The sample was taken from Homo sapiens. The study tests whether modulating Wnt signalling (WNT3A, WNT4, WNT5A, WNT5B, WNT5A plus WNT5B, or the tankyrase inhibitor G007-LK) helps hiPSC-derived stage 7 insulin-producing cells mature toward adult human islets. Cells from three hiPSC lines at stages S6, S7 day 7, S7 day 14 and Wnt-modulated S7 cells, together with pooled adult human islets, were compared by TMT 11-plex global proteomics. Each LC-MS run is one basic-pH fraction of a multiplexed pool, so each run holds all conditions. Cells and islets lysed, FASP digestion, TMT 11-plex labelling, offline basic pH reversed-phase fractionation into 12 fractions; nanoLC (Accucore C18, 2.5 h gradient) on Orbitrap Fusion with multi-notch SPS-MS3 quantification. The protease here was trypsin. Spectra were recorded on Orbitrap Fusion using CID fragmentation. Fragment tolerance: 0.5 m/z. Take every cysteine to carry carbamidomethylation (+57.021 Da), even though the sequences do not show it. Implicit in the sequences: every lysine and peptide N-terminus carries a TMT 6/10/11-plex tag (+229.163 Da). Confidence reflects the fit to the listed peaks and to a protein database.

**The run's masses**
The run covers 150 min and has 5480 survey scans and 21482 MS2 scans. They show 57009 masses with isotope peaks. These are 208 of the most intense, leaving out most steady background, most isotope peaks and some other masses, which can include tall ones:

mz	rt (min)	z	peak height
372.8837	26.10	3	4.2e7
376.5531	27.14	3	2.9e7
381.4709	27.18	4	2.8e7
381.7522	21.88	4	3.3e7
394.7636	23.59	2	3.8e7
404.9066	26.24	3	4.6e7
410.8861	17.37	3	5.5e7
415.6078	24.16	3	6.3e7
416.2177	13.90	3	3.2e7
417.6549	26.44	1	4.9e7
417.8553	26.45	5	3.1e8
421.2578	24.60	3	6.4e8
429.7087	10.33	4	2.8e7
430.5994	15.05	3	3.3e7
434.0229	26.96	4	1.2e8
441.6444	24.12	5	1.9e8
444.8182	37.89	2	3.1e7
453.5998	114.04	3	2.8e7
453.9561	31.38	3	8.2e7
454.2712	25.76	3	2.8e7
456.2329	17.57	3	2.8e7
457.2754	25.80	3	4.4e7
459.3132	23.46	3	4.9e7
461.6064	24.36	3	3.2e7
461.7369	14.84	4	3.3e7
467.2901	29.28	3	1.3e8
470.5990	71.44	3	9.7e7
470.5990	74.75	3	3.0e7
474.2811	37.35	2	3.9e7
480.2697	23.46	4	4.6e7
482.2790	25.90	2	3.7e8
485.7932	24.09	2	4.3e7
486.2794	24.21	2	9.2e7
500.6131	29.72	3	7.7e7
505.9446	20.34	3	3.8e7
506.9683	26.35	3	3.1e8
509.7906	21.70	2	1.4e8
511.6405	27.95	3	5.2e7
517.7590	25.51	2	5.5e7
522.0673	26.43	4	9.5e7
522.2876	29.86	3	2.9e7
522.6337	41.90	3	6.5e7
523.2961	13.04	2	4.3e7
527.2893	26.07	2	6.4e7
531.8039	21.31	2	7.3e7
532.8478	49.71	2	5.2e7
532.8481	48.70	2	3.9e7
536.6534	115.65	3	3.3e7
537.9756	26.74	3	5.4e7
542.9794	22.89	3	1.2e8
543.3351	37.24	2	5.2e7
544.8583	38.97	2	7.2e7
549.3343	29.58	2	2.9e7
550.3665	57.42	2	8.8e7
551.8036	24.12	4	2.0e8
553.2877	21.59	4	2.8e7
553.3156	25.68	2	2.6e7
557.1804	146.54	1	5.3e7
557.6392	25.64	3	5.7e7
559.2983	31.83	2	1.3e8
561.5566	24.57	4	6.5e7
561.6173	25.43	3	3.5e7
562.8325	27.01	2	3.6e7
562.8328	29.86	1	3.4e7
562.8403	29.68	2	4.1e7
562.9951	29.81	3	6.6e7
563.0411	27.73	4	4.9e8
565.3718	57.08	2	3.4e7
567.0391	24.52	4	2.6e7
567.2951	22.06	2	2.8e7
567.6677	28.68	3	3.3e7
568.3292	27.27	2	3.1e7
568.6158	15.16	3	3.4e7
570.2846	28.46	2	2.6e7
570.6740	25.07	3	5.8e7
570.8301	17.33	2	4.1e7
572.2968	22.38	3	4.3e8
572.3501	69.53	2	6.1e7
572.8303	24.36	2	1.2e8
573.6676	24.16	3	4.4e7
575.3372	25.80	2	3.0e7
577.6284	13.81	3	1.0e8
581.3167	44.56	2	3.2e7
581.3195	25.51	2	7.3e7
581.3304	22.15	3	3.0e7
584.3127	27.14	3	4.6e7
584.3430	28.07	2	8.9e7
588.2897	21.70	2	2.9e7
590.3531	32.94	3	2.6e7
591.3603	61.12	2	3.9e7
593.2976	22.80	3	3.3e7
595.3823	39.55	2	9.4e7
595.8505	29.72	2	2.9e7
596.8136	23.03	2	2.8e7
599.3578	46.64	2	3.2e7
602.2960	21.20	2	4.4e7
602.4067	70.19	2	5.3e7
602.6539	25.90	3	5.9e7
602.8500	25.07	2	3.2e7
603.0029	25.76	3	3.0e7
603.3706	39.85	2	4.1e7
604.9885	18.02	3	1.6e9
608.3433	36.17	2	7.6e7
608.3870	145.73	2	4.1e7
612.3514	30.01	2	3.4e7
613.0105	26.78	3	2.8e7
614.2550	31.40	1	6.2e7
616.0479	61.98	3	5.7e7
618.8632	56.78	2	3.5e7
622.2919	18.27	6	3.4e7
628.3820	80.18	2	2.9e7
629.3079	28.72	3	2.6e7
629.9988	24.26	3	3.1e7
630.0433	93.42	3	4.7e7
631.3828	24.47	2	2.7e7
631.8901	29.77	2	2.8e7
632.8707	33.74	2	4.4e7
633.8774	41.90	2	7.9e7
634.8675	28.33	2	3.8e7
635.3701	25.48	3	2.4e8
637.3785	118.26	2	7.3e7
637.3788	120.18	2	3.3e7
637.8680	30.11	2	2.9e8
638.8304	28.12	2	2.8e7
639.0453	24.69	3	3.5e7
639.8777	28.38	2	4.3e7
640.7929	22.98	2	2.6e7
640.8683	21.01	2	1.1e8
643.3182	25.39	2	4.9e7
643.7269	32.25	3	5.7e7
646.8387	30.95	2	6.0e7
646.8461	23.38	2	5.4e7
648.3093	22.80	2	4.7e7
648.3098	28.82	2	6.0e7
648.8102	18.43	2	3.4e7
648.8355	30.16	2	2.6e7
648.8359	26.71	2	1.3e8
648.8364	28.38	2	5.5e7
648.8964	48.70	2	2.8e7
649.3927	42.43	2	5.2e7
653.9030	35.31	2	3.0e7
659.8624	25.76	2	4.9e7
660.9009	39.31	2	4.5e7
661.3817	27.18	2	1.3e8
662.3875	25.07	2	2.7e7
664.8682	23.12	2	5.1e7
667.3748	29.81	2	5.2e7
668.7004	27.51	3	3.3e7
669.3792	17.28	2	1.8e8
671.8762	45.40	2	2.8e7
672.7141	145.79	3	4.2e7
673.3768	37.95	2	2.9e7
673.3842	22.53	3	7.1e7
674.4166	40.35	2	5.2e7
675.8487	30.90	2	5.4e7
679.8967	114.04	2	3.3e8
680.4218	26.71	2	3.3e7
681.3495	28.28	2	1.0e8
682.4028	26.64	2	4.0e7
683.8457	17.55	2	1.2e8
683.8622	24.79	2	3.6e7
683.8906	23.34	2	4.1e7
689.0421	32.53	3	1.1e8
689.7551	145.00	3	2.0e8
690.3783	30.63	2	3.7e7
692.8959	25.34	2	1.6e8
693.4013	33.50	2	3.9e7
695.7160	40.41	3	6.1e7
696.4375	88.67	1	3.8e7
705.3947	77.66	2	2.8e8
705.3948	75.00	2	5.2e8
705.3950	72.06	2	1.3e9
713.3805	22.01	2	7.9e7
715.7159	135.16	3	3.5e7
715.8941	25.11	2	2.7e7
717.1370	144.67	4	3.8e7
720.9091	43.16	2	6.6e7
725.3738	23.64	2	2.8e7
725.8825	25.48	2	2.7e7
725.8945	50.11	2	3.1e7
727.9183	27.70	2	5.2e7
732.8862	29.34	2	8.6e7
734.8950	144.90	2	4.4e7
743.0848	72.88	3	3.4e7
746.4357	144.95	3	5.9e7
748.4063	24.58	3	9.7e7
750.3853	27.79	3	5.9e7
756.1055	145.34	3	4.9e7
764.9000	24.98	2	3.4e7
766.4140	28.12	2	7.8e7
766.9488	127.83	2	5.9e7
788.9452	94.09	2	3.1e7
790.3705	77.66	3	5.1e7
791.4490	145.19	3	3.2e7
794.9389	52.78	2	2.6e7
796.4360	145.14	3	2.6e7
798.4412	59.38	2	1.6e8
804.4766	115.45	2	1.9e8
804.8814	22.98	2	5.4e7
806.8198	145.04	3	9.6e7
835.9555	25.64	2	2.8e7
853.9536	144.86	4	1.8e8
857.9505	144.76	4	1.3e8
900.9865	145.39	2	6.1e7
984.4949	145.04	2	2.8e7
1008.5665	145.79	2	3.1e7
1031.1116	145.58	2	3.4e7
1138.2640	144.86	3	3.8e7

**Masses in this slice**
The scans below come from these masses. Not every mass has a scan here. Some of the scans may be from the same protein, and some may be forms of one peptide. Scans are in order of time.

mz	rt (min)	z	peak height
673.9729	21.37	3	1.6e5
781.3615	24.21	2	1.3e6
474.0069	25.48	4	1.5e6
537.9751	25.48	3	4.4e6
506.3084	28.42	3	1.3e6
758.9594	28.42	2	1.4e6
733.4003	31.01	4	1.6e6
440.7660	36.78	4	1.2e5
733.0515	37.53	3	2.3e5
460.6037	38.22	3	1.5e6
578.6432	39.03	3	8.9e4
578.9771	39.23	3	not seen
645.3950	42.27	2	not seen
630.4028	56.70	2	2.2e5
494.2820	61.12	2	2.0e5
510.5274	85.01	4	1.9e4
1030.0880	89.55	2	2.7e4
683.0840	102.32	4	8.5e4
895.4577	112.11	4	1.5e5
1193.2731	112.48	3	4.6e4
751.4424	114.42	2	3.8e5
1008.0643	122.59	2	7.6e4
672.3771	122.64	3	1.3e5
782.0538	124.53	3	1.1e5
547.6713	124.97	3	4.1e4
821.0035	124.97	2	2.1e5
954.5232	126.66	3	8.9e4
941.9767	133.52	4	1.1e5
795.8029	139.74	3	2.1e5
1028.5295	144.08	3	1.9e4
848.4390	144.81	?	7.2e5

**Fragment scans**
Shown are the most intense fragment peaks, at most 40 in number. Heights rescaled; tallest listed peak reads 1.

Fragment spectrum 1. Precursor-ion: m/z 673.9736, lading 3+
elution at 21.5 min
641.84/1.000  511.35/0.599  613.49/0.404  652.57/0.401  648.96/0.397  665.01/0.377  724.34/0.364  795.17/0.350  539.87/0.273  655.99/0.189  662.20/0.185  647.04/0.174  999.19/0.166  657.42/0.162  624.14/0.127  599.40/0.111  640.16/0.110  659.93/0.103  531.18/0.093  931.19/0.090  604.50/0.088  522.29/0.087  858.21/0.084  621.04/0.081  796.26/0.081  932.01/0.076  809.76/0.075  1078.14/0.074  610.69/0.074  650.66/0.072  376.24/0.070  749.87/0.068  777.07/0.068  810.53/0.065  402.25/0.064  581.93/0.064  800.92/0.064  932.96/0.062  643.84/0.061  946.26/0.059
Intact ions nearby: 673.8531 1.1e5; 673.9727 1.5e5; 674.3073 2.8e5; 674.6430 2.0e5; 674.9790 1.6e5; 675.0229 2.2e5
Candidate peptides:
#1 GNAGQSNYGFAN[Deamidated]SAM[Oxidation]ER | 0.85
Source protein: Fatty acid synthase (FASN, P49327)
Annotation: 522.29 is y4, 724.34 is y6 +N[Deamidated]S, 795.17 is y7 +A, 999.19 is y9 +GF, 581.93 is y10^2 +Y, 657.42 is b5, 511.35 is b8^2 +SNY, 539.87 is b9^2 +G, 613.49 is b10^2 +F, 648.96 is b11^2 +A, 749.87 is b13^2 +N[Deamidated]S, 604.50 is b10-18^2, 858.21 is b7 or y16-18^2, 796.26 is y7 iso1

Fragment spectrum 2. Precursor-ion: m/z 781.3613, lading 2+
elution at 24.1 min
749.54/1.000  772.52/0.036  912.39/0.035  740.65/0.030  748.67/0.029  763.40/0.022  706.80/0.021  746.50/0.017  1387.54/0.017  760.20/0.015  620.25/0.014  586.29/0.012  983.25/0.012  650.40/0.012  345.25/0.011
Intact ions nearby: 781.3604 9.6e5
Candidate peptides:
#1 DFQYEAM[Oxidation]QER | 0.90
Source protein: Tuftelin-interacting protein 11 (TFIP11, Q9UBB9)
Annotation: 620.25 is b3 +DFQ, 912.39 is b5 +YE, 1387.54 is b9, 772.52 is precursor-18^2

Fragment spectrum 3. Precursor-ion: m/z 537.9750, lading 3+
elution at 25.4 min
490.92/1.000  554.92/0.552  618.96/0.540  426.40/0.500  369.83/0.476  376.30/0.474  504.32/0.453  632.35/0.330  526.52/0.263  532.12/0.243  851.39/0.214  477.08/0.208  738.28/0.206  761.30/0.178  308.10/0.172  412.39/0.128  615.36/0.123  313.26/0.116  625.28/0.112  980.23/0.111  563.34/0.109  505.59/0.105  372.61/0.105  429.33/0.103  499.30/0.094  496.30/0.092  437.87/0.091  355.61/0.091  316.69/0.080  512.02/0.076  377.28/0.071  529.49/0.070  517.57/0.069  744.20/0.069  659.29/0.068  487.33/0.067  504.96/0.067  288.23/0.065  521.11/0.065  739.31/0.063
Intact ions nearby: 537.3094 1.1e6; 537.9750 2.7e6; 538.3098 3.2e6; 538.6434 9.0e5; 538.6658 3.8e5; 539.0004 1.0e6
Candidate peptides:
#1 EHELLEQQK | 0.99
Source protein: Splicing factor 3B subunit 2 (SF3B2, Q13435)
Annotation: 376.30 is y1 +K, 504.32 is y2 +Q, 632.35 is y3 +Q, 316.69 is y3^2, 761.30 is y4 +E, 437.87 is y5^2 +L, 496.30 is b2 +EH, 625.28 is b3 +E, 313.26 is b3^2, 738.28 is b4 +L, 369.83 is b4^2, 851.39 is b5 +L, 426.40 is b5^2, 490.92 is b6^2 +E, 554.92 is b7^2 +Q, 618.96 is b8^2 +Q, 487.33 is y2-17, 615.36 is y3-17, 532.12 is precursor-18^3, 377.28 is y1 iso1, 739.31 is b4 iso1

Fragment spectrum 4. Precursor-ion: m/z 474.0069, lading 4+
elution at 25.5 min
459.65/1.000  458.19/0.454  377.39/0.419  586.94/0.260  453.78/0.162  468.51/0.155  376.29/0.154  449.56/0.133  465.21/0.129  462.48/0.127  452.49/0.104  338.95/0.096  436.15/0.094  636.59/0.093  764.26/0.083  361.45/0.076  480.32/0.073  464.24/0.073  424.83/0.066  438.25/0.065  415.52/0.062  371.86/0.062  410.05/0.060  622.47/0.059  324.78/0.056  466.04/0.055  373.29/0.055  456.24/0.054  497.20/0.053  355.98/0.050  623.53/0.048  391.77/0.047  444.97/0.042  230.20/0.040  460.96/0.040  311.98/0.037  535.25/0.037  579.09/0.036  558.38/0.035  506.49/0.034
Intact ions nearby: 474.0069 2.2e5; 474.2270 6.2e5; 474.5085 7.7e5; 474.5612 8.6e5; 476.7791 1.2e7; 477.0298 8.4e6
Candidate peptides:
#1 SFANDDRHVM[Oxidation]VK | 0.99
Source protein: Spermatid perinuclear RNA-binding protein (STRBP, Q96SI9)
Annotation: 376.29 is y1 +K, 622.47 is y3 +M[Oxidation]V, 338.95 is y6^3 +RHV, 377.39 is y7^3 +D, 453.78 is y9^3 +ND, 464.24 is b2 +SF, 535.25 is b3 +A, 764.26 is b5 +ND, 586.94 is b8^2 +DRH, 636.59 is b9^2 +V, 436.15 is a2

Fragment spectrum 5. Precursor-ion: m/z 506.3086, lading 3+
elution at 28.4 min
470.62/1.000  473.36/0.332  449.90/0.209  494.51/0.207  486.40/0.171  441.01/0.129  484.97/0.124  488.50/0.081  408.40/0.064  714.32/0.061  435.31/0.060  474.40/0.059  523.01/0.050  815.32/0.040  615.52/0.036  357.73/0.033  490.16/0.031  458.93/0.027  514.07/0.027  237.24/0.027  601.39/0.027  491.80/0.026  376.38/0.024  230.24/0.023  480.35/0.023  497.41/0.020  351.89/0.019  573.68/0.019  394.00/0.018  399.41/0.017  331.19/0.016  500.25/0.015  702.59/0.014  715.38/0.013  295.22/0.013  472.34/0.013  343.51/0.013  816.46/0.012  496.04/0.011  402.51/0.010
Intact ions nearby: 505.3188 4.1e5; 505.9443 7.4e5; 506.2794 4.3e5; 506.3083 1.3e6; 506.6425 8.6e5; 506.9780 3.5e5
Candidate peptides:
#1 GVTQVTTQPK | 0.99
Source protein: mRNA-capping enzyme (RNGTT, O60942)
Annotation: 376.38 is y1 +K, 473.36 is y2 +P, 237.24 is y2^2, 601.39 is y3 +Q, 615.52 is b4, 714.32 is b5 +V, 357.73 is b5^2, 815.32 is b6 +T, 408.40 is b6^2, 458.93 is b7^2 +T, 523.01 is b8^2 +Q, 449.90 is b7-18^2, 474.40 is y2 iso1, 715.38 is b5 iso1, 816.46 is b6 iso1

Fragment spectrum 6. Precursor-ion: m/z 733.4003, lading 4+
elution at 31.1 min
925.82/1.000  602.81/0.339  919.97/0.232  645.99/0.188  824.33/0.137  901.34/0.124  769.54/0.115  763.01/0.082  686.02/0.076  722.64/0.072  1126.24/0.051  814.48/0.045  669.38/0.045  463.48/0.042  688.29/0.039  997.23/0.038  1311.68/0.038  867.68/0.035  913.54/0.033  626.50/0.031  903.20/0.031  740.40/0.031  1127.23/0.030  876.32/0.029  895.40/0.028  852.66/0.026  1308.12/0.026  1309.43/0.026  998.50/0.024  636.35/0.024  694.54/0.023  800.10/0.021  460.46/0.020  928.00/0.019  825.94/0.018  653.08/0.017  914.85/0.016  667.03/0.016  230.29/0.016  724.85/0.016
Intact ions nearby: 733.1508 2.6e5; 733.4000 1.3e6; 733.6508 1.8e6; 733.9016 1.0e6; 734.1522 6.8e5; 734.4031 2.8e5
Candidate peptides:
#1 TEGETEVKKDEAGENYSK | 0.99
Source protein: Spermatid perinuclear RNA-binding protein (STRBP, Q96SI9)
Annotation: 626.50 is y3 +YSK, 740.40 is y4 +N, 800.10 is y10^2, 824.33 is y16^3, 867.68 is y17^3 +E, 876.32 is b6, 903.20 is b10^2, 602.81 is b10^3, 769.54 is b15^3

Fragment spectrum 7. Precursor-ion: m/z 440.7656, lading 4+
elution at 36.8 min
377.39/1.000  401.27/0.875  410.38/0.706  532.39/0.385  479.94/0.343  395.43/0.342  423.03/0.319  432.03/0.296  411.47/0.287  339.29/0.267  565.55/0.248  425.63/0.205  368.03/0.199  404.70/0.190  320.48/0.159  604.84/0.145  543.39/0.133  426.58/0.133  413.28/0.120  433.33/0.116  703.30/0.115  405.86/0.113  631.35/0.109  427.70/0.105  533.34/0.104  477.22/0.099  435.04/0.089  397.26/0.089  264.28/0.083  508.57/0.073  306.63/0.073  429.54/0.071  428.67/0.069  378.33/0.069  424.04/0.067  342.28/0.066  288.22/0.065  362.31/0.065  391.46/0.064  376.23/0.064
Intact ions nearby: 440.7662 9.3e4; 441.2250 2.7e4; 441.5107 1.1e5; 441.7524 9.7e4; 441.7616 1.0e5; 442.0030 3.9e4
Candidate peptides:
#1 AKYHGNVMLLR | 0.99
Source protein: Fatty acid synthase (FASN, P49327)
Annotation: 288.22 is y2 +LR, 401.27 is y3 +L, 532.39 is y4 +M, 631.35 is y5 +V, 479.94 is b4^2, 508.57 is b5^2 +G, 565.55 is b6^2 +N, 377.39 is b6^3, 410.38 is b7^3 +V, 533.34 is y4 iso1

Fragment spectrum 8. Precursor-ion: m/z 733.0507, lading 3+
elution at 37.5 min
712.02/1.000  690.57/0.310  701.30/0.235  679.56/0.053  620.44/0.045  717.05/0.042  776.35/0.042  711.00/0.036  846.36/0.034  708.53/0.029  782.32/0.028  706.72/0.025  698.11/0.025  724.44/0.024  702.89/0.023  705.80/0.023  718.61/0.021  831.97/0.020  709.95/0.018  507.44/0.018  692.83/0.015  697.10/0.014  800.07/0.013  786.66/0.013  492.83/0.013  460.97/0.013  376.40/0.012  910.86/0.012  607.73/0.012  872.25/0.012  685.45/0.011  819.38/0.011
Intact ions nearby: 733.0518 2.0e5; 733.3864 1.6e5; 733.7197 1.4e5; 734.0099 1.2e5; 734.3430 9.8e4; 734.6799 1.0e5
Candidate peptides:
#1 M[Oxidation]GTPVPRPPQDM[Oxidation]GQIGVR | 0.90
Source protein: Splicing factor 3B subunit 2 (SF3B2, Q13435)
Annotation: 776.35 is y7, 831.97 is y15^2

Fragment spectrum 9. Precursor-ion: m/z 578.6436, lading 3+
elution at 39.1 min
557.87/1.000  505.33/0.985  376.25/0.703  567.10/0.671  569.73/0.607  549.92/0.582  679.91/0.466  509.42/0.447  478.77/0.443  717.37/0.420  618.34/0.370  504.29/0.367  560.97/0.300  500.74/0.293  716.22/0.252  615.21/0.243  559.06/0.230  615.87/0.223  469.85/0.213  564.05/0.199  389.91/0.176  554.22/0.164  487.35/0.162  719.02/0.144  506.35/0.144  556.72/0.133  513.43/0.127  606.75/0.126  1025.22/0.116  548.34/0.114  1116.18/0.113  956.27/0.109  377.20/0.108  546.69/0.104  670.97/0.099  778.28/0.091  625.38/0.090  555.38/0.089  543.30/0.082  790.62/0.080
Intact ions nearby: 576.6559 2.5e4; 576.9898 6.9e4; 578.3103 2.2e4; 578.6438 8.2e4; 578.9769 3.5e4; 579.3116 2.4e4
Candidate peptides:
#1 QPVADDTCLEK | 0.99
Source protein: Integrator complex assembly factor BRAT1 (BRAT1, Q6PJG6)
Annotation: 376.25 is y1 +K, 505.33 is y2 +E, 618.34 is y3 +L, 778.28 is y4 +C, 389.91 is y4^2, 554.22 is b3 +QPV, 625.38 is b4 +A, 956.27 is b7 +DDT, 478.77 is b7^2, 615.21 is b9^2 +CL, 679.91 is b10^2 +E, 487.35 is y2-18, 469.85 is b7-18^2, 549.92 is b8-18^2, 670.97 is b10-18^2, 377.20 is y1 iso1, 506.35 is y2 iso1

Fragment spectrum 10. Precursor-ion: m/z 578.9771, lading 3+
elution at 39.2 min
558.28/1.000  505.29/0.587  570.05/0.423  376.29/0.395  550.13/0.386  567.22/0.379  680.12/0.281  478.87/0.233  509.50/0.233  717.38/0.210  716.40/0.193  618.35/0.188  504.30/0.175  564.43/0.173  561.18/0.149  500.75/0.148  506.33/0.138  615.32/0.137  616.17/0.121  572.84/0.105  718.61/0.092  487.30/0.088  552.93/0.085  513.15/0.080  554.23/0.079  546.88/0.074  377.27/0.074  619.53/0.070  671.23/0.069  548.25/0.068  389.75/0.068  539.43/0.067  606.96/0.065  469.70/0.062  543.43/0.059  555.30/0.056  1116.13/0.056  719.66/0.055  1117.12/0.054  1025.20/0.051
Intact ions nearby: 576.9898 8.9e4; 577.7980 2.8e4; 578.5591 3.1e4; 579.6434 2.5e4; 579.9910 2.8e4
Candidate peptides:
#1 QPVADDTCLEK via the M+1 peak | 0.99
Source protein: Integrator complex assembly factor BRAT1 (BRAT1, Q6PJG6)
Annotation: 376.29 is y1 +K, 505.29 is y2 +E, 618.35 is y3 +L, 389.75 is y4^2 +C, 554.23 is b3 +QPV, 478.87 is b7^2, 615.32 is b9^2 +CL, 487.30 is y2-18, 469.70 is b7-18^2, 680.12 is b10^2 or y10-18^2, 572.84 is precursor-18^3, 377.27 is y1 iso1, 506.33 is y2 iso1, 619.53 is y3 iso1

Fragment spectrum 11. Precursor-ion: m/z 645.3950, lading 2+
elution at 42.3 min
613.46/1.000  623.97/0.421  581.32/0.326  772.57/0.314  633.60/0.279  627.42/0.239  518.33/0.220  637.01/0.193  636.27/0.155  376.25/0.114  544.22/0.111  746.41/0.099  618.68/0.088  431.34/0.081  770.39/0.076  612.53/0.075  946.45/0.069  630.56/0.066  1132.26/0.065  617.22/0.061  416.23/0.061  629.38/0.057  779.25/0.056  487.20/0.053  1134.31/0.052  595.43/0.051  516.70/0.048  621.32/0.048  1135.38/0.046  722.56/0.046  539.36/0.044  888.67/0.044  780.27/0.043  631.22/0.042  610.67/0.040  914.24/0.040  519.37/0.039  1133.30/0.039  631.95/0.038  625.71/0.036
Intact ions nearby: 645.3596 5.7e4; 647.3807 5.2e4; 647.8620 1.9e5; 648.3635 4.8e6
Candidate peptides:
#1 NSIIDAAK | 0.99
Source protein: Meiosis regulator and mRNA stability factor 1 (MARF1, Q9Y4F3)
Annotation: 376.25 is y1 +K, 518.33 is y3 +AA, 633.60 is y4 +D, 746.41 is y5 +I, 946.45 is y7 +SI, 431.34 is b2 +NS, 544.22 is b3 +I, 772.57 is b5 +ID, 629.38 is a4, 636.27 is precursor-18^2, 519.37 is y3 iso1

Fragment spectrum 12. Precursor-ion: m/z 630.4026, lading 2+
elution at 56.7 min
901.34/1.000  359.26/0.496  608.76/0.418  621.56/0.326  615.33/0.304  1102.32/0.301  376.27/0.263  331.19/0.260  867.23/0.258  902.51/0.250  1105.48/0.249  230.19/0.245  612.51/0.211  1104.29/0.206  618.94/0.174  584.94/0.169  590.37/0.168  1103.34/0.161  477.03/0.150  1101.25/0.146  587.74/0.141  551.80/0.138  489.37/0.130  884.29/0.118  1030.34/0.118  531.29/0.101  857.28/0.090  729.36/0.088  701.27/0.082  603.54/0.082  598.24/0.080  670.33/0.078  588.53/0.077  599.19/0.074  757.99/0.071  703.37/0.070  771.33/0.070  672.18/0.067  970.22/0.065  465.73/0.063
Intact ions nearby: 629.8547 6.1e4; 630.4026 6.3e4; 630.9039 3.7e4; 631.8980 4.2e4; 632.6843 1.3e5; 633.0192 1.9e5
Candidate peptides:
#1 EPTLTLK | 0.65
#2 EPTLTIK | 0.30
Leucine and isoleucine cannot be told apart here.
Source protein: Spermatid perinuclear RNA-binding protein (STRBP, Q96SI9) (or a close relative)
Annotation, assuming the first: 376.27 is y1 +K, 489.37 is y2 +L, 590.37 is y3 +T, 703.37 is y4 +L, 901.34 is y6 +PT, 359.26 is b1 +E, 670.33 is b4 +PTL, 771.33 is b5 +T, 331.19 is a1, 621.56 is precursor-18^2, 902.51 is y6 iso1

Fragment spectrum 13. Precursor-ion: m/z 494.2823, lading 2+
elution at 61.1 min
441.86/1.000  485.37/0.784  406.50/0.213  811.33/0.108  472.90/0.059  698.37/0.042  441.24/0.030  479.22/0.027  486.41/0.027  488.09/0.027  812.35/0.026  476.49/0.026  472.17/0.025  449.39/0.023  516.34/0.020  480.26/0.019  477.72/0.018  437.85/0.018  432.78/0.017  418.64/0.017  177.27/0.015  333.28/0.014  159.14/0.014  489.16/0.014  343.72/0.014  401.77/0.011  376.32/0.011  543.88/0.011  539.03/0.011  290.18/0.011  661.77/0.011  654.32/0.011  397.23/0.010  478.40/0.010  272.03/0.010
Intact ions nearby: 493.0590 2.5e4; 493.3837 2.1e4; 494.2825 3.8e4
Candidate peptides:
#1 EIPEIAS | 0.85
Source protein: Fas apoptotic inhibitory molecule 1 (FAIM, Q9NVQ4)
Annotation: 472.17 is b2 +EI, 698.37 is b4 +PE, 811.33 is b5 +I, 485.37 is precursor-18^2, 812.35 is b5 iso1

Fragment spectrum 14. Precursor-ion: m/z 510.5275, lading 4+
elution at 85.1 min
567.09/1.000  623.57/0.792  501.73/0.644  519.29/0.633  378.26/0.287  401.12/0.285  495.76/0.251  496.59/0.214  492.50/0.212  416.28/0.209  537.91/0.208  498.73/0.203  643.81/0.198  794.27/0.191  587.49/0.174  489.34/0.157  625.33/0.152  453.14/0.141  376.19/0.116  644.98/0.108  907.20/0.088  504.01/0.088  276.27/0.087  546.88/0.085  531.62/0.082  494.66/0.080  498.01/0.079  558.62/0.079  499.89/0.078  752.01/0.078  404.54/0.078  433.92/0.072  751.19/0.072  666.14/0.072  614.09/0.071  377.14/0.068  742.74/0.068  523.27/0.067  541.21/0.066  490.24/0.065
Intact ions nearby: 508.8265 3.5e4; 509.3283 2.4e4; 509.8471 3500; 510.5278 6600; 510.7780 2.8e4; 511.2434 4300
Candidate peptides:
#1 SSDFQLHELQSHLLR | 0.99
Source protein: Polyunsaturated fatty acid lipoxygenase ALOX15 (ALOX15, P16050)
Annotation: 401.12 is y3 +LLR, 625.33 is y5 +SH, 433.92 is y7^2 +LQ, 498.73 is y8^2 +E, 567.09 is y9^2 +H, 378.26 is y9^3, 623.57 is y10^2 +L, 519.29 is b3 +SSD, 666.14 is b4 +F, 794.27 is b5 +Q, 907.20 is b6 +L, 587.49 is b8^2 +HE, 643.81 is b9^2 +L, 751.19 is b11^2 +QS, 546.88 is b12^3 +H, 489.34 is y8-18^2, 376.19 is a2

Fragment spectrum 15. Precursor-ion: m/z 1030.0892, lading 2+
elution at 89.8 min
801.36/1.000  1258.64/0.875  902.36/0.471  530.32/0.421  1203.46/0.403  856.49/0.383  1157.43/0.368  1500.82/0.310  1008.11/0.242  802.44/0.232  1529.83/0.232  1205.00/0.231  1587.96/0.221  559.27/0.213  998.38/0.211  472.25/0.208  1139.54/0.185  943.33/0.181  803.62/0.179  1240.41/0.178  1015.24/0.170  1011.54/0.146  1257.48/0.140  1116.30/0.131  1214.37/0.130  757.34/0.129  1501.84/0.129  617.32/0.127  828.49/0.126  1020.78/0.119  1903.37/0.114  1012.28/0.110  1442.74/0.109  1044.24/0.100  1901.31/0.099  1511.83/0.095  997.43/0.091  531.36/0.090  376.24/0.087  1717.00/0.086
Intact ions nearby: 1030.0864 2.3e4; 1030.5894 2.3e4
Candidate peptides:
#1 LESPTVSTLTPSSPGK | 0.99
Source protein: Pyrroline-5-carboxylate reductase 2 (PYCR2, Q96C36)
Annotation: 376.24 is y1 +K, 530.32 is y3 +PG, 617.32 is y4 +S, 801.36 is y6 +PS, 902.36 is y7 +T, 1015.24 is y8 +L, 1116.30 is y9 +T, 1203.46 is y10 +S, 1500.82 is y13 +PTV, 1587.96 is y14 +S, 1717.00 is y15 +E, 472.25 is b2 +LE, 559.27 is b3 +S, 757.34 is b5 +PT, 856.49 is b6 +V, 943.33 is b7 +S, 1157.43 is b9 +TL, 1258.64 is b10 +T, 1442.74 is b12 +PS, 1529.83 is b13 +S, 997.43 is y8-18, 998.38 is y8-17, 1139.54 is b9-18, 1511.83 is b13-18, 828.49 is a6, 1020.78 is precursor-18^2, 802.44 is y6 iso1, 1501.84 is y13 iso1

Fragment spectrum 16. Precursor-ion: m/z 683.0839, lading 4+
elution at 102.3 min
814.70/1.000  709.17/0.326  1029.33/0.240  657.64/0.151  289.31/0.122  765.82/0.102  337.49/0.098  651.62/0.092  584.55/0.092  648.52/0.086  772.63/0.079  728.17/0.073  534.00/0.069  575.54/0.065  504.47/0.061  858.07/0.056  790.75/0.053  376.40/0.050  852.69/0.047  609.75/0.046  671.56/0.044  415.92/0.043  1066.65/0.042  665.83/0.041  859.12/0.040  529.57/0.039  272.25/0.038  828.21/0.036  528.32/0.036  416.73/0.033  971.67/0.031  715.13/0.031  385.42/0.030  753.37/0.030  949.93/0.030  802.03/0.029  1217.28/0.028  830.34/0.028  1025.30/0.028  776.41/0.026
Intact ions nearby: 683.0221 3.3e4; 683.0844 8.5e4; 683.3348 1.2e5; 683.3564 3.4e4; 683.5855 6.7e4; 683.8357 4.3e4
Candidate peptides:
#1 SMNLRPEEDDIPWEDLRDNR | 0.99
Source protein: N-alpha-acetyltransferase 25, NatB auxiliary subunit (NAA25, Q14CX7)
Annotation: 337.49 is y5^2, 657.64 is y10^2, 715.13 is y11^2 +D, 772.63 is y12^2 +D, 949.93 is y15^2 +PEE, 651.62 is b9^2, 709.17 is b10^2 +D, 765.82 is b11^2 +I, 971.67 is b14^2 +PWE, 1029.33 is b15^2 +D, 648.52 is y10-18^2, 289.31 is y2 or a1

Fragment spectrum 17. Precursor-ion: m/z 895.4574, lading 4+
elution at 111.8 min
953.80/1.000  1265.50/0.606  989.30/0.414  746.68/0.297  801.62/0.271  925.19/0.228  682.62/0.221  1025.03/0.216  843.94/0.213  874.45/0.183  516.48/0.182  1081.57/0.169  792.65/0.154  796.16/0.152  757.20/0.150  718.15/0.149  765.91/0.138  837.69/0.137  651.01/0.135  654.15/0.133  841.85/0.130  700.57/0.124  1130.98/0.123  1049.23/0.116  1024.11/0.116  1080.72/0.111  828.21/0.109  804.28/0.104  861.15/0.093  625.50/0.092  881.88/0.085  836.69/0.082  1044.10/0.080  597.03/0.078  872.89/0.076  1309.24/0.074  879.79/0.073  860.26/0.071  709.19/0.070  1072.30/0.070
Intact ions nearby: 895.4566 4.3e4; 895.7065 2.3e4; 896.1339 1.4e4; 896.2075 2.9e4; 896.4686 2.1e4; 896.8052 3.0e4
Candidate peptides:
#1 DSVDSAGTSPTAVLAAGEEVGAGGGPGGGRPGAGTPLR via the M+1 peak | 0.35
Source protein: Tumor protein p63-regulated gene 1-like protein (TPRG1L, Q5T0D9), if the peptide is right
Annotation: 597.03 is y13^2, 625.50 is y14^2 +G, 682.62 is y16^2 +GG, 718.15 is y17^2 +A, 746.68 is y18^2 +G, 796.16 is y19^2 +V, 860.26 is y20^2 +E, 925.19 is y21^2 +E, 953.80 is y22^2 +G, 989.30 is y23^2 +A, 1130.98 is y26^2 +VLA, 1265.50 is y29^2 +PTA, 843.94 is y29^3, 872.89 is y30^3 +S, 804.28 is b6, 801.62 is b15^2, 1044.10 is b20^2

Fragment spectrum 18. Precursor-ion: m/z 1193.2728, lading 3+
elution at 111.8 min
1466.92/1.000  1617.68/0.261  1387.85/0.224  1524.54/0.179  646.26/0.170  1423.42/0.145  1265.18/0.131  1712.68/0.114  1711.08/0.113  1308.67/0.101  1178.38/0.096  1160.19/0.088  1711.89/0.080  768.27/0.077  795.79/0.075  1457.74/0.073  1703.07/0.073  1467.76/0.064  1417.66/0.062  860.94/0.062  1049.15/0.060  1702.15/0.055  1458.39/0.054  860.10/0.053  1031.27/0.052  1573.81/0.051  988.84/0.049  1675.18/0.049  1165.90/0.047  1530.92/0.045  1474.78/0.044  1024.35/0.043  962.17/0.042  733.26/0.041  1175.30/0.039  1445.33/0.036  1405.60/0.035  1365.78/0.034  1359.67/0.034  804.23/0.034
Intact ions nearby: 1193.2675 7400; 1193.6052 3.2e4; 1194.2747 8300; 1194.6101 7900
Candidate peptides:
#1 DSVDSAGTSPTAVLAAGEEVGAGGGPGGGRPGAGTPLR | 0.90
Source protein: Tumor protein p63-regulated gene 1-like protein (TPRG1L, Q5T0D9)
Annotation: 768.27 is y8, 795.79 is y19^2, 988.84 is y23^2, 1024.35 is y24^2 +A, 1165.90 is y27^2 +AVL, 1265.18 is y29^2 +PT, 1308.67 is y30^2 +S, 1387.85 is y32^2 +GT, 1423.42 is y33^2 +A, 1466.92 is y34^2 +S, 1524.54 is y35^2 +D, 1617.68 is y37^2 +SV, 646.26 is b4, 733.26 is b5 +S, 804.23 is b6 +A, 962.17 is b8 +GT, 1405.60 is b30^2, 1702.15 is b37^2, 1457.74 is y34-18^2, 1031.27 is b9-18, 1712.68 is b17-17

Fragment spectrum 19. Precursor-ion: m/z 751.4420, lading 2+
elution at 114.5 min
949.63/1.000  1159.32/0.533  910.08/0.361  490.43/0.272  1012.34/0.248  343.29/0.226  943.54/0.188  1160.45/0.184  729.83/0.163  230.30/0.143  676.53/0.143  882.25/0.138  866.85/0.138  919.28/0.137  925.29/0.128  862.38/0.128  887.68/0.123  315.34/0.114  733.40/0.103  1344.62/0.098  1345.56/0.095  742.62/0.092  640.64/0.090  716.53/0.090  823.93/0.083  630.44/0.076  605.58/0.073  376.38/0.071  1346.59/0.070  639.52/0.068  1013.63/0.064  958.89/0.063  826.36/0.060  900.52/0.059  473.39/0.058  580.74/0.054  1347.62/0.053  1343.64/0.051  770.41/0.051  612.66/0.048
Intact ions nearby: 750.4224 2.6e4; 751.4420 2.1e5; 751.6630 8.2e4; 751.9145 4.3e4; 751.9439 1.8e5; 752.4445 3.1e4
Candidate peptides:
#1 LPSLWADNK | 0.99
Source protein: Carboxypeptidase D (CPD, O75976)
Annotation: 376.38 is y1 +K, 490.43 is y2 +N, 605.58 is y3 +D, 676.53 is y4 +A, 862.38 is y5 +W, 1159.32 is y8 +PSL, 580.74 is y8^2, 343.29 is b1 +L, 640.64 is b4 +PSL, 826.36 is b5 +W, 473.39 is y2-17, 315.34 is a1, 742.62 is precursor-18^2, 1160.45 is y8 iso1

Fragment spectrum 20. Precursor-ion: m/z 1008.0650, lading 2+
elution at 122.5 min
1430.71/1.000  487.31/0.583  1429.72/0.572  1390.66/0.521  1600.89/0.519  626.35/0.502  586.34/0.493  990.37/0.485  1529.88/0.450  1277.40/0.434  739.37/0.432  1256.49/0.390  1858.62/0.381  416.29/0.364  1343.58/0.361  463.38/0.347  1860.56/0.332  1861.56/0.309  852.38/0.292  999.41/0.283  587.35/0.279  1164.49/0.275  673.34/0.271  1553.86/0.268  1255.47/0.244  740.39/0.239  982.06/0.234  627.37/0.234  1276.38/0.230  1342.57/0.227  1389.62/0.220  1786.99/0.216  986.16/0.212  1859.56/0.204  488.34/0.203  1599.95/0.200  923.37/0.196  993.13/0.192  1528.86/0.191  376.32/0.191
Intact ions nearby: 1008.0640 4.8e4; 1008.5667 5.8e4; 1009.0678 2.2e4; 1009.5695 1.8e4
Candidate peptides:
#1 WAVSSGSSTALLYSK | 0.99
Source protein: Transcription intermediary factor 1-alpha (TRIM24, O15164)
Annotation: 376.32 is y1 +K, 463.38 is y2 +S, 626.35 is y3 +Y, 739.37 is y4 +L, 852.38 is y5 +L, 923.37 is y6 +A, 1255.47 is y10, 1342.57 is y11 +S, 1429.72 is y12 +S, 1528.86 is y13 +V, 1599.95 is y14 +A, 416.29 is b1 +W, 487.31 is b2 +A, 586.34 is b3 +V, 673.34 is b4 +S, 1276.38 is b11, 1389.62 is b12 +L, 488.34 is b2 iso1, 627.37 is y3 iso1, 740.39 is y4 iso1

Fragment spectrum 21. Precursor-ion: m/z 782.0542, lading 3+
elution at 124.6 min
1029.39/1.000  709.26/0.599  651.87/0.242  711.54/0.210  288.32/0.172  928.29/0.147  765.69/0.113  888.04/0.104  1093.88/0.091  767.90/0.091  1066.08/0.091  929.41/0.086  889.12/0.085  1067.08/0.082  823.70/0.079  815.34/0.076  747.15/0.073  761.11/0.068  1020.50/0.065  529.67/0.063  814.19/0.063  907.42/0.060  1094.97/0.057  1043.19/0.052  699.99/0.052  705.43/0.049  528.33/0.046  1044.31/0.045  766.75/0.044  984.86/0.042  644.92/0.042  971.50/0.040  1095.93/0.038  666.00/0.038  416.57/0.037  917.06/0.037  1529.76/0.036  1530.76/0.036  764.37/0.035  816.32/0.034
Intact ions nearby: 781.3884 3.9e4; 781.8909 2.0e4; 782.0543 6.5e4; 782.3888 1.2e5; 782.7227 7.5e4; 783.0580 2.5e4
Compared with scan 16, this peptide measures about 385.17 Da lighter. The peaks in common include that scan's b11^2, b14^2 and b15^2.
Candidate peptides:
#1 SMNLRPEEDDIPWEDLR | 0.99
Source protein: N-alpha-acetyltransferase 25, NatB auxiliary subunit (NAA25, Q14CX7)
Annotation: 288.32 is y2 +LR, 815.34 is y6, 1043.19 is y8 +DI, 1529.76 is b11, 765.69 is b11^2, 971.50 is b14^2 +PWE, 1029.39 is b15^2 +D, 709.26 is y11^2 or b10^2, 928.29 is y7 or b6, 816.32 is y6 iso1, 1530.76 is b11 iso1

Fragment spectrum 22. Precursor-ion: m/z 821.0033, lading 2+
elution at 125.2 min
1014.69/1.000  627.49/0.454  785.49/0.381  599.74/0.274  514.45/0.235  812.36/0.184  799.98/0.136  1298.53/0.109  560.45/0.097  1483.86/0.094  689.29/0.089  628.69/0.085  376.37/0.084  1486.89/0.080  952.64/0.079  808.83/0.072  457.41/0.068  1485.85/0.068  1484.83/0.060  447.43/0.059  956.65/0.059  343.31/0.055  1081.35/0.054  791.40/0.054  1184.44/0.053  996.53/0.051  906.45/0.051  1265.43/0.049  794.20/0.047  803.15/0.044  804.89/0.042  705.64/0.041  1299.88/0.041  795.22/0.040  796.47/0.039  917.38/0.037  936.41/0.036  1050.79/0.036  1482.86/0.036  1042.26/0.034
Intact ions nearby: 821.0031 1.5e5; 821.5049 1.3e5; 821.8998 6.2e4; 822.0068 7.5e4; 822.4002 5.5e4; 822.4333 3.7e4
Candidate peptides:
#1 INGIPVEELAK | 0.99
Source protein: Neural cell adhesion molecule L1 (L1CAM, P32004)
Annotation: 376.37 is y1 +K, 447.43 is y2 +A, 560.45 is y3 +L, 1014.69 is y7, 343.31 is b1 +I, 457.41 is b2 +N, 514.45 is b3 +G, 627.49 is b4 +I, 952.64 is b7 +PVE, 812.36 is precursor-18^2

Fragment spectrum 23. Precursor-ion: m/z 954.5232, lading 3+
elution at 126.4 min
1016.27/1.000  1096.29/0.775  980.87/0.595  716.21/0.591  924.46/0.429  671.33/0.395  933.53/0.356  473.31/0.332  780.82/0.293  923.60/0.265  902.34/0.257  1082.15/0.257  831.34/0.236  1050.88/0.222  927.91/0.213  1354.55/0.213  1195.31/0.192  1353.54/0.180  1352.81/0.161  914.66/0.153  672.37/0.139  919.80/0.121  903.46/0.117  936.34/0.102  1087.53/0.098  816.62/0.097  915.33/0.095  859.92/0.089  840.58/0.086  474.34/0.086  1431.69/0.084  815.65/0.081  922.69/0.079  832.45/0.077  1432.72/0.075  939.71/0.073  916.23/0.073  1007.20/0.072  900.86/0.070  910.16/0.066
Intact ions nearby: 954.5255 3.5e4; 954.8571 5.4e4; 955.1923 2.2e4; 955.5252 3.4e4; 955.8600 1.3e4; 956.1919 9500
Candidate peptides:
#1 LQELSSKADEASELACPTPK | 0.90
Source protein: Fatty acid synthase (FASN, P49327)
Annotation: 473.31 is y2 +PK, 671.33 is y4 +PT, 831.34 is y5 +C, 902.34 is y6 +A, 1431.69 is y11, 716.21 is y11^2, 840.58 is y19^3, 780.82 is b10^2, 815.65 is b11^2 +A, 859.92 is b12^2 +S, 924.46 is b13^2 +E, 980.87 is b14^2 +L, 1016.27 is b15^2 +A, 1096.29 is b16^2 +C, 1195.31 is b18^2 +PT, 1007.20 is b15-18^2, 915.33 is b13-18^2 or b13-17^2, 1087.53 is b16-17^2 or b16-18^2, 474.34 is y2 iso1, 672.37 is y4 iso1, 832.45 is y5 iso1, 903.46 is y6 iso1, 1432.72 is y11 iso1

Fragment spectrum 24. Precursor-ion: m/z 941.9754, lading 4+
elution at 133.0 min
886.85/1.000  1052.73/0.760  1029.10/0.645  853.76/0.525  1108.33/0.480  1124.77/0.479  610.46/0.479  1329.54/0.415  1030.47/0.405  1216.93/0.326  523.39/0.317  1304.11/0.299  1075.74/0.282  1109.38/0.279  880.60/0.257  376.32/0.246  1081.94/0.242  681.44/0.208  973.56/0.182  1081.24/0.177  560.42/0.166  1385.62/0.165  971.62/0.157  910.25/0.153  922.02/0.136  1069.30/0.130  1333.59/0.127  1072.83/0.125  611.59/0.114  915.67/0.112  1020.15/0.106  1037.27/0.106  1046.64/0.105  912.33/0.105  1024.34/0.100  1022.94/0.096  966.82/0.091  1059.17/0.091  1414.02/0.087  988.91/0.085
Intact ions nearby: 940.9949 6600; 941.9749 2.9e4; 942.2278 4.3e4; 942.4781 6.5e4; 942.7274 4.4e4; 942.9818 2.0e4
Candidate peptides:
#1 TQTPPVSPAPQPTEERLPSS[Phospho]PVYEDAASFK | 0.65
#2 TQTPPVSPAPQPTEERLPS[Phospho]SPVYEDAASFK | 0.15
Same sequence; the site is what is uncertain.
Source protein: Src substrate cortactin (CTTN, Q14247), if the peptide is right
Annotation, assuming the first: 376.32 is y1 +K, 523.39 is y2 +F, 610.46 is y3 +S, 681.44 is y4 +A, 988.91 is y15^2, 1216.93 is y19^2, 1329.54 is y21^2 +PQ, 971.62 is y24^3 +SPA, 560.42 is b3 +TQT, 973.56 is b16^2, 1030.47 is b17^2 +L, 1304.11 is b22^2, 1385.62 is b23^2 +Y, 886.85 is y21^3 or b15-18^2, 611.59 is y3 iso1

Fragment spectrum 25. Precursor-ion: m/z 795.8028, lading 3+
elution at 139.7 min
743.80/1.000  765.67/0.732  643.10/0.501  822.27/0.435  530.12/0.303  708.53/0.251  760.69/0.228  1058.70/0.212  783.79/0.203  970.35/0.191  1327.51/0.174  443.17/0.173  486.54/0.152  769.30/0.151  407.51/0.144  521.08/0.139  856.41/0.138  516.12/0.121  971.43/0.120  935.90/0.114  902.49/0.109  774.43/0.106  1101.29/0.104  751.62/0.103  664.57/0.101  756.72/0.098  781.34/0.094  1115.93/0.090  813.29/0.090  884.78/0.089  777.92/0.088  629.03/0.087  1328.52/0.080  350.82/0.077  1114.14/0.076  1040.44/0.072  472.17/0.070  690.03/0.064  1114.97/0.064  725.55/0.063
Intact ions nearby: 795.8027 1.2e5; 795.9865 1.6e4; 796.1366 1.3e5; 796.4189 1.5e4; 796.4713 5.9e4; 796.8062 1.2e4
Candidate peptides:
#1 KIIASSPEMNLPTVSALR | 0.99
Source protein: Pyrroline-5-carboxylate reductase 2 (PYCR2, Q96C36)
Annotation: 856.41 is y8, 1101.29 is y10 +MN, 1327.51 is y12 +PE, 664.57 is y12^2, 751.62 is y14^2 +SS, 350.82 is b2^2 +KI, 407.51 is b3^2 +I, 486.54 is b5^2 +AS, 1058.70 is b6 +S, 530.12 is b6^2, 643.10 is b8^2 +PE, 708.53 is b9^2 +M, 765.67 is b10^2 +N, 822.27 is b11^2 +L, 777.92 is y15-18^2, 756.72 is b10-17^2 or b10-18^2, 970.35 is y9 or b14^2, 1328.52 is y12 iso1

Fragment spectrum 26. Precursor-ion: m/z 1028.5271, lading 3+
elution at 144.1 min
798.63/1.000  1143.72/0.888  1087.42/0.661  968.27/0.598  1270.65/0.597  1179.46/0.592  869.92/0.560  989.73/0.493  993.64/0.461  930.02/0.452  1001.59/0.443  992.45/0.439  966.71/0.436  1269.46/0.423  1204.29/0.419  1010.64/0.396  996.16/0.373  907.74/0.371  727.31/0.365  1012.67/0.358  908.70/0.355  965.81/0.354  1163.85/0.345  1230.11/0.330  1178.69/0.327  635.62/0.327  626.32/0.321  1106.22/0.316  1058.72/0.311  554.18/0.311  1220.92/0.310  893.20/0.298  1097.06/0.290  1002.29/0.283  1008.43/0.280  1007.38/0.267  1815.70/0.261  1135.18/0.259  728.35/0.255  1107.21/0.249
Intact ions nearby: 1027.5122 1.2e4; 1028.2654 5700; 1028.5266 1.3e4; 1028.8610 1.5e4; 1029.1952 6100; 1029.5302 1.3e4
Candidate peptides:
#1 LHGGSLVVNYPFDDDEQGLATYSK | 0.99
Source protein: Carboxypeptidase D (CPD, O75976)
Annotation: 626.32 is y3 +YSK, 727.31 is y4 +T, 968.27 is y7 +GLA, 907.74 is y14^2, 989.73 is y15^2 +Y, 992.45 is b8, 1269.46 is b10 +NY, 635.62 is b10^2, 930.02 is b15^2, 1058.72 is b17^2 +EQ, 1087.42 is b18^2 +G, 1143.72 is b19^2 +L, 1179.46 is b20^2 +A, 893.20 is b7 or y6-18

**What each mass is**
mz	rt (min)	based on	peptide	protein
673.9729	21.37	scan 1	GNAGQSNYGFAN[Deamidated]SAM[Oxidation]ER	FASN
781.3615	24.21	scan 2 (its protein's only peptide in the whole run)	DFQYEAM[Oxidation]QER	TFIP11 (rests on one peptide)
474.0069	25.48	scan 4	SFANDDRHVM[Oxidation]VK	STRBP
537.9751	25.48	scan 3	EHELLEQQK	SF3B2
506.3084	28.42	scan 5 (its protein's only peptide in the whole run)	GVTQVTTQPK	RNGTT (rests on one peptide)
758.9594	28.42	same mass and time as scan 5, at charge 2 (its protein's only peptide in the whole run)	GVTQVTTQPK	RNGTT (rests on one peptide)
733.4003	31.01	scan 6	TEGETEVKKDEAGENYSK	STRBP
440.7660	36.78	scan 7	AKYHGNVMLLR	FASN
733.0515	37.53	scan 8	M[Oxidation]GTPVPRPPQDM[Oxidation]GQIGVR	SF3B2
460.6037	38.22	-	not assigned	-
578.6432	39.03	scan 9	QPVADDTCLEK	BRAT1
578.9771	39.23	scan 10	QPVADDTCLEK via the M+1 peak	BRAT1
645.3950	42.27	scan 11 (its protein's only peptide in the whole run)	NSIIDAAK	MARF1 (rests on one peptide)
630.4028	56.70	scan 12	EPTLTLK (I or L uncertain)	STRBP (or a close relative)
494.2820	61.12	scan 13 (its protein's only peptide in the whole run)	EIPEIAS	FAIM (rests on one peptide)
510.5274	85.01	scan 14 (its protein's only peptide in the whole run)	SSDFQLHELQSHLLR	ALOX15 (rests on one peptide)
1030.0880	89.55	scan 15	LESPTVSTLTPSSPGK	PYCR2
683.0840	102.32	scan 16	SMNLRPEEDDIPWEDLRDNR	NAA25
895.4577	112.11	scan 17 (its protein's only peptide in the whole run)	DSVDSAGTSPTAVLAAGEEVGAGGGPGGGRPGAGTPLR via the M+1 peak (only a guess)	TPRG1L, if the peptide is right (rests on one peptide)
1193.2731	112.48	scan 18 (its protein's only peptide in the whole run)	DSVDSAGTSPTAVLAAGEEVGAGGGPGGGRPGAGTPLR	TPRG1L (rests on one peptide)
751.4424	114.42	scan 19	LPSLWADNK	CPD
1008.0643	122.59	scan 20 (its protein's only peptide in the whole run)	WAVSSGSSTALLYSK	TRIM24 (rests on one peptide)
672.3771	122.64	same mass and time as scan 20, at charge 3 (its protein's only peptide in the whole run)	WAVSSGSSTALLYSK	TRIM24 (rests on one peptide)
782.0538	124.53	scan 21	SMNLRPEEDDIPWEDLR	NAA25
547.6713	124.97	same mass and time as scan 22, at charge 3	INGIPVEELAK	L1CAM
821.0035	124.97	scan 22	INGIPVEELAK	L1CAM
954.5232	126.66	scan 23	LQELSSKADEASELACPTPK	FASN
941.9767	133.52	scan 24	TQTPPVSPAPQPTEERLPSS[Phospho]PVYEDAASFK (uncertain)	CTTN, if the peptide is right
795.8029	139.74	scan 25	KIIASSPEMNLPTVSALR	PYCR2
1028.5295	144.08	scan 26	LHGGSLVVNYPFDDDEQGLATYSK	CPD
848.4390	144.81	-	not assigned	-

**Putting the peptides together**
- Scans 1, 7 and 23: 3 peptides of Fatty acid synthase (FASN, P49327). These scans cover residues 2027-2043, 2187-2206 and 2437-2447 of its 2511 residues.
- Scans 3 and 8: 2 peptides of Splicing factor 3B subunit 2 (SF3B2, Q13435). These scans cover residues 174-182 and 199-216 of its 895 residues.
- Scans 4, 6 and 12: 3 peptides of Spermatid perinuclear RNA-binding protein (STRBP, Q96SI9). These scans cover residues 6-17, 58-75 and 155-161 of its 672 residues. 1 of the peptides could also come from a close relative.
- Scans 15 and 25: 2 peptides of Pyrroline-5-carboxylate reductase 2 (PYCR2, Q96C36). These scans cover residues 29-46 and 292-307 of its 320 residues.
- Scans 16 and 21: 2 peptides of N-alpha-acetyltransferase 25, NatB auxiliary subunit (NAA25, Q14CX7). These scans cover residues 637-656 of its 972 residues.
- Scans 19 and 26: 2 peptides of Carboxypeptidase D (CPD, O75976). These scans cover residues 670-693 and 1193-1201 of its 1380 residues.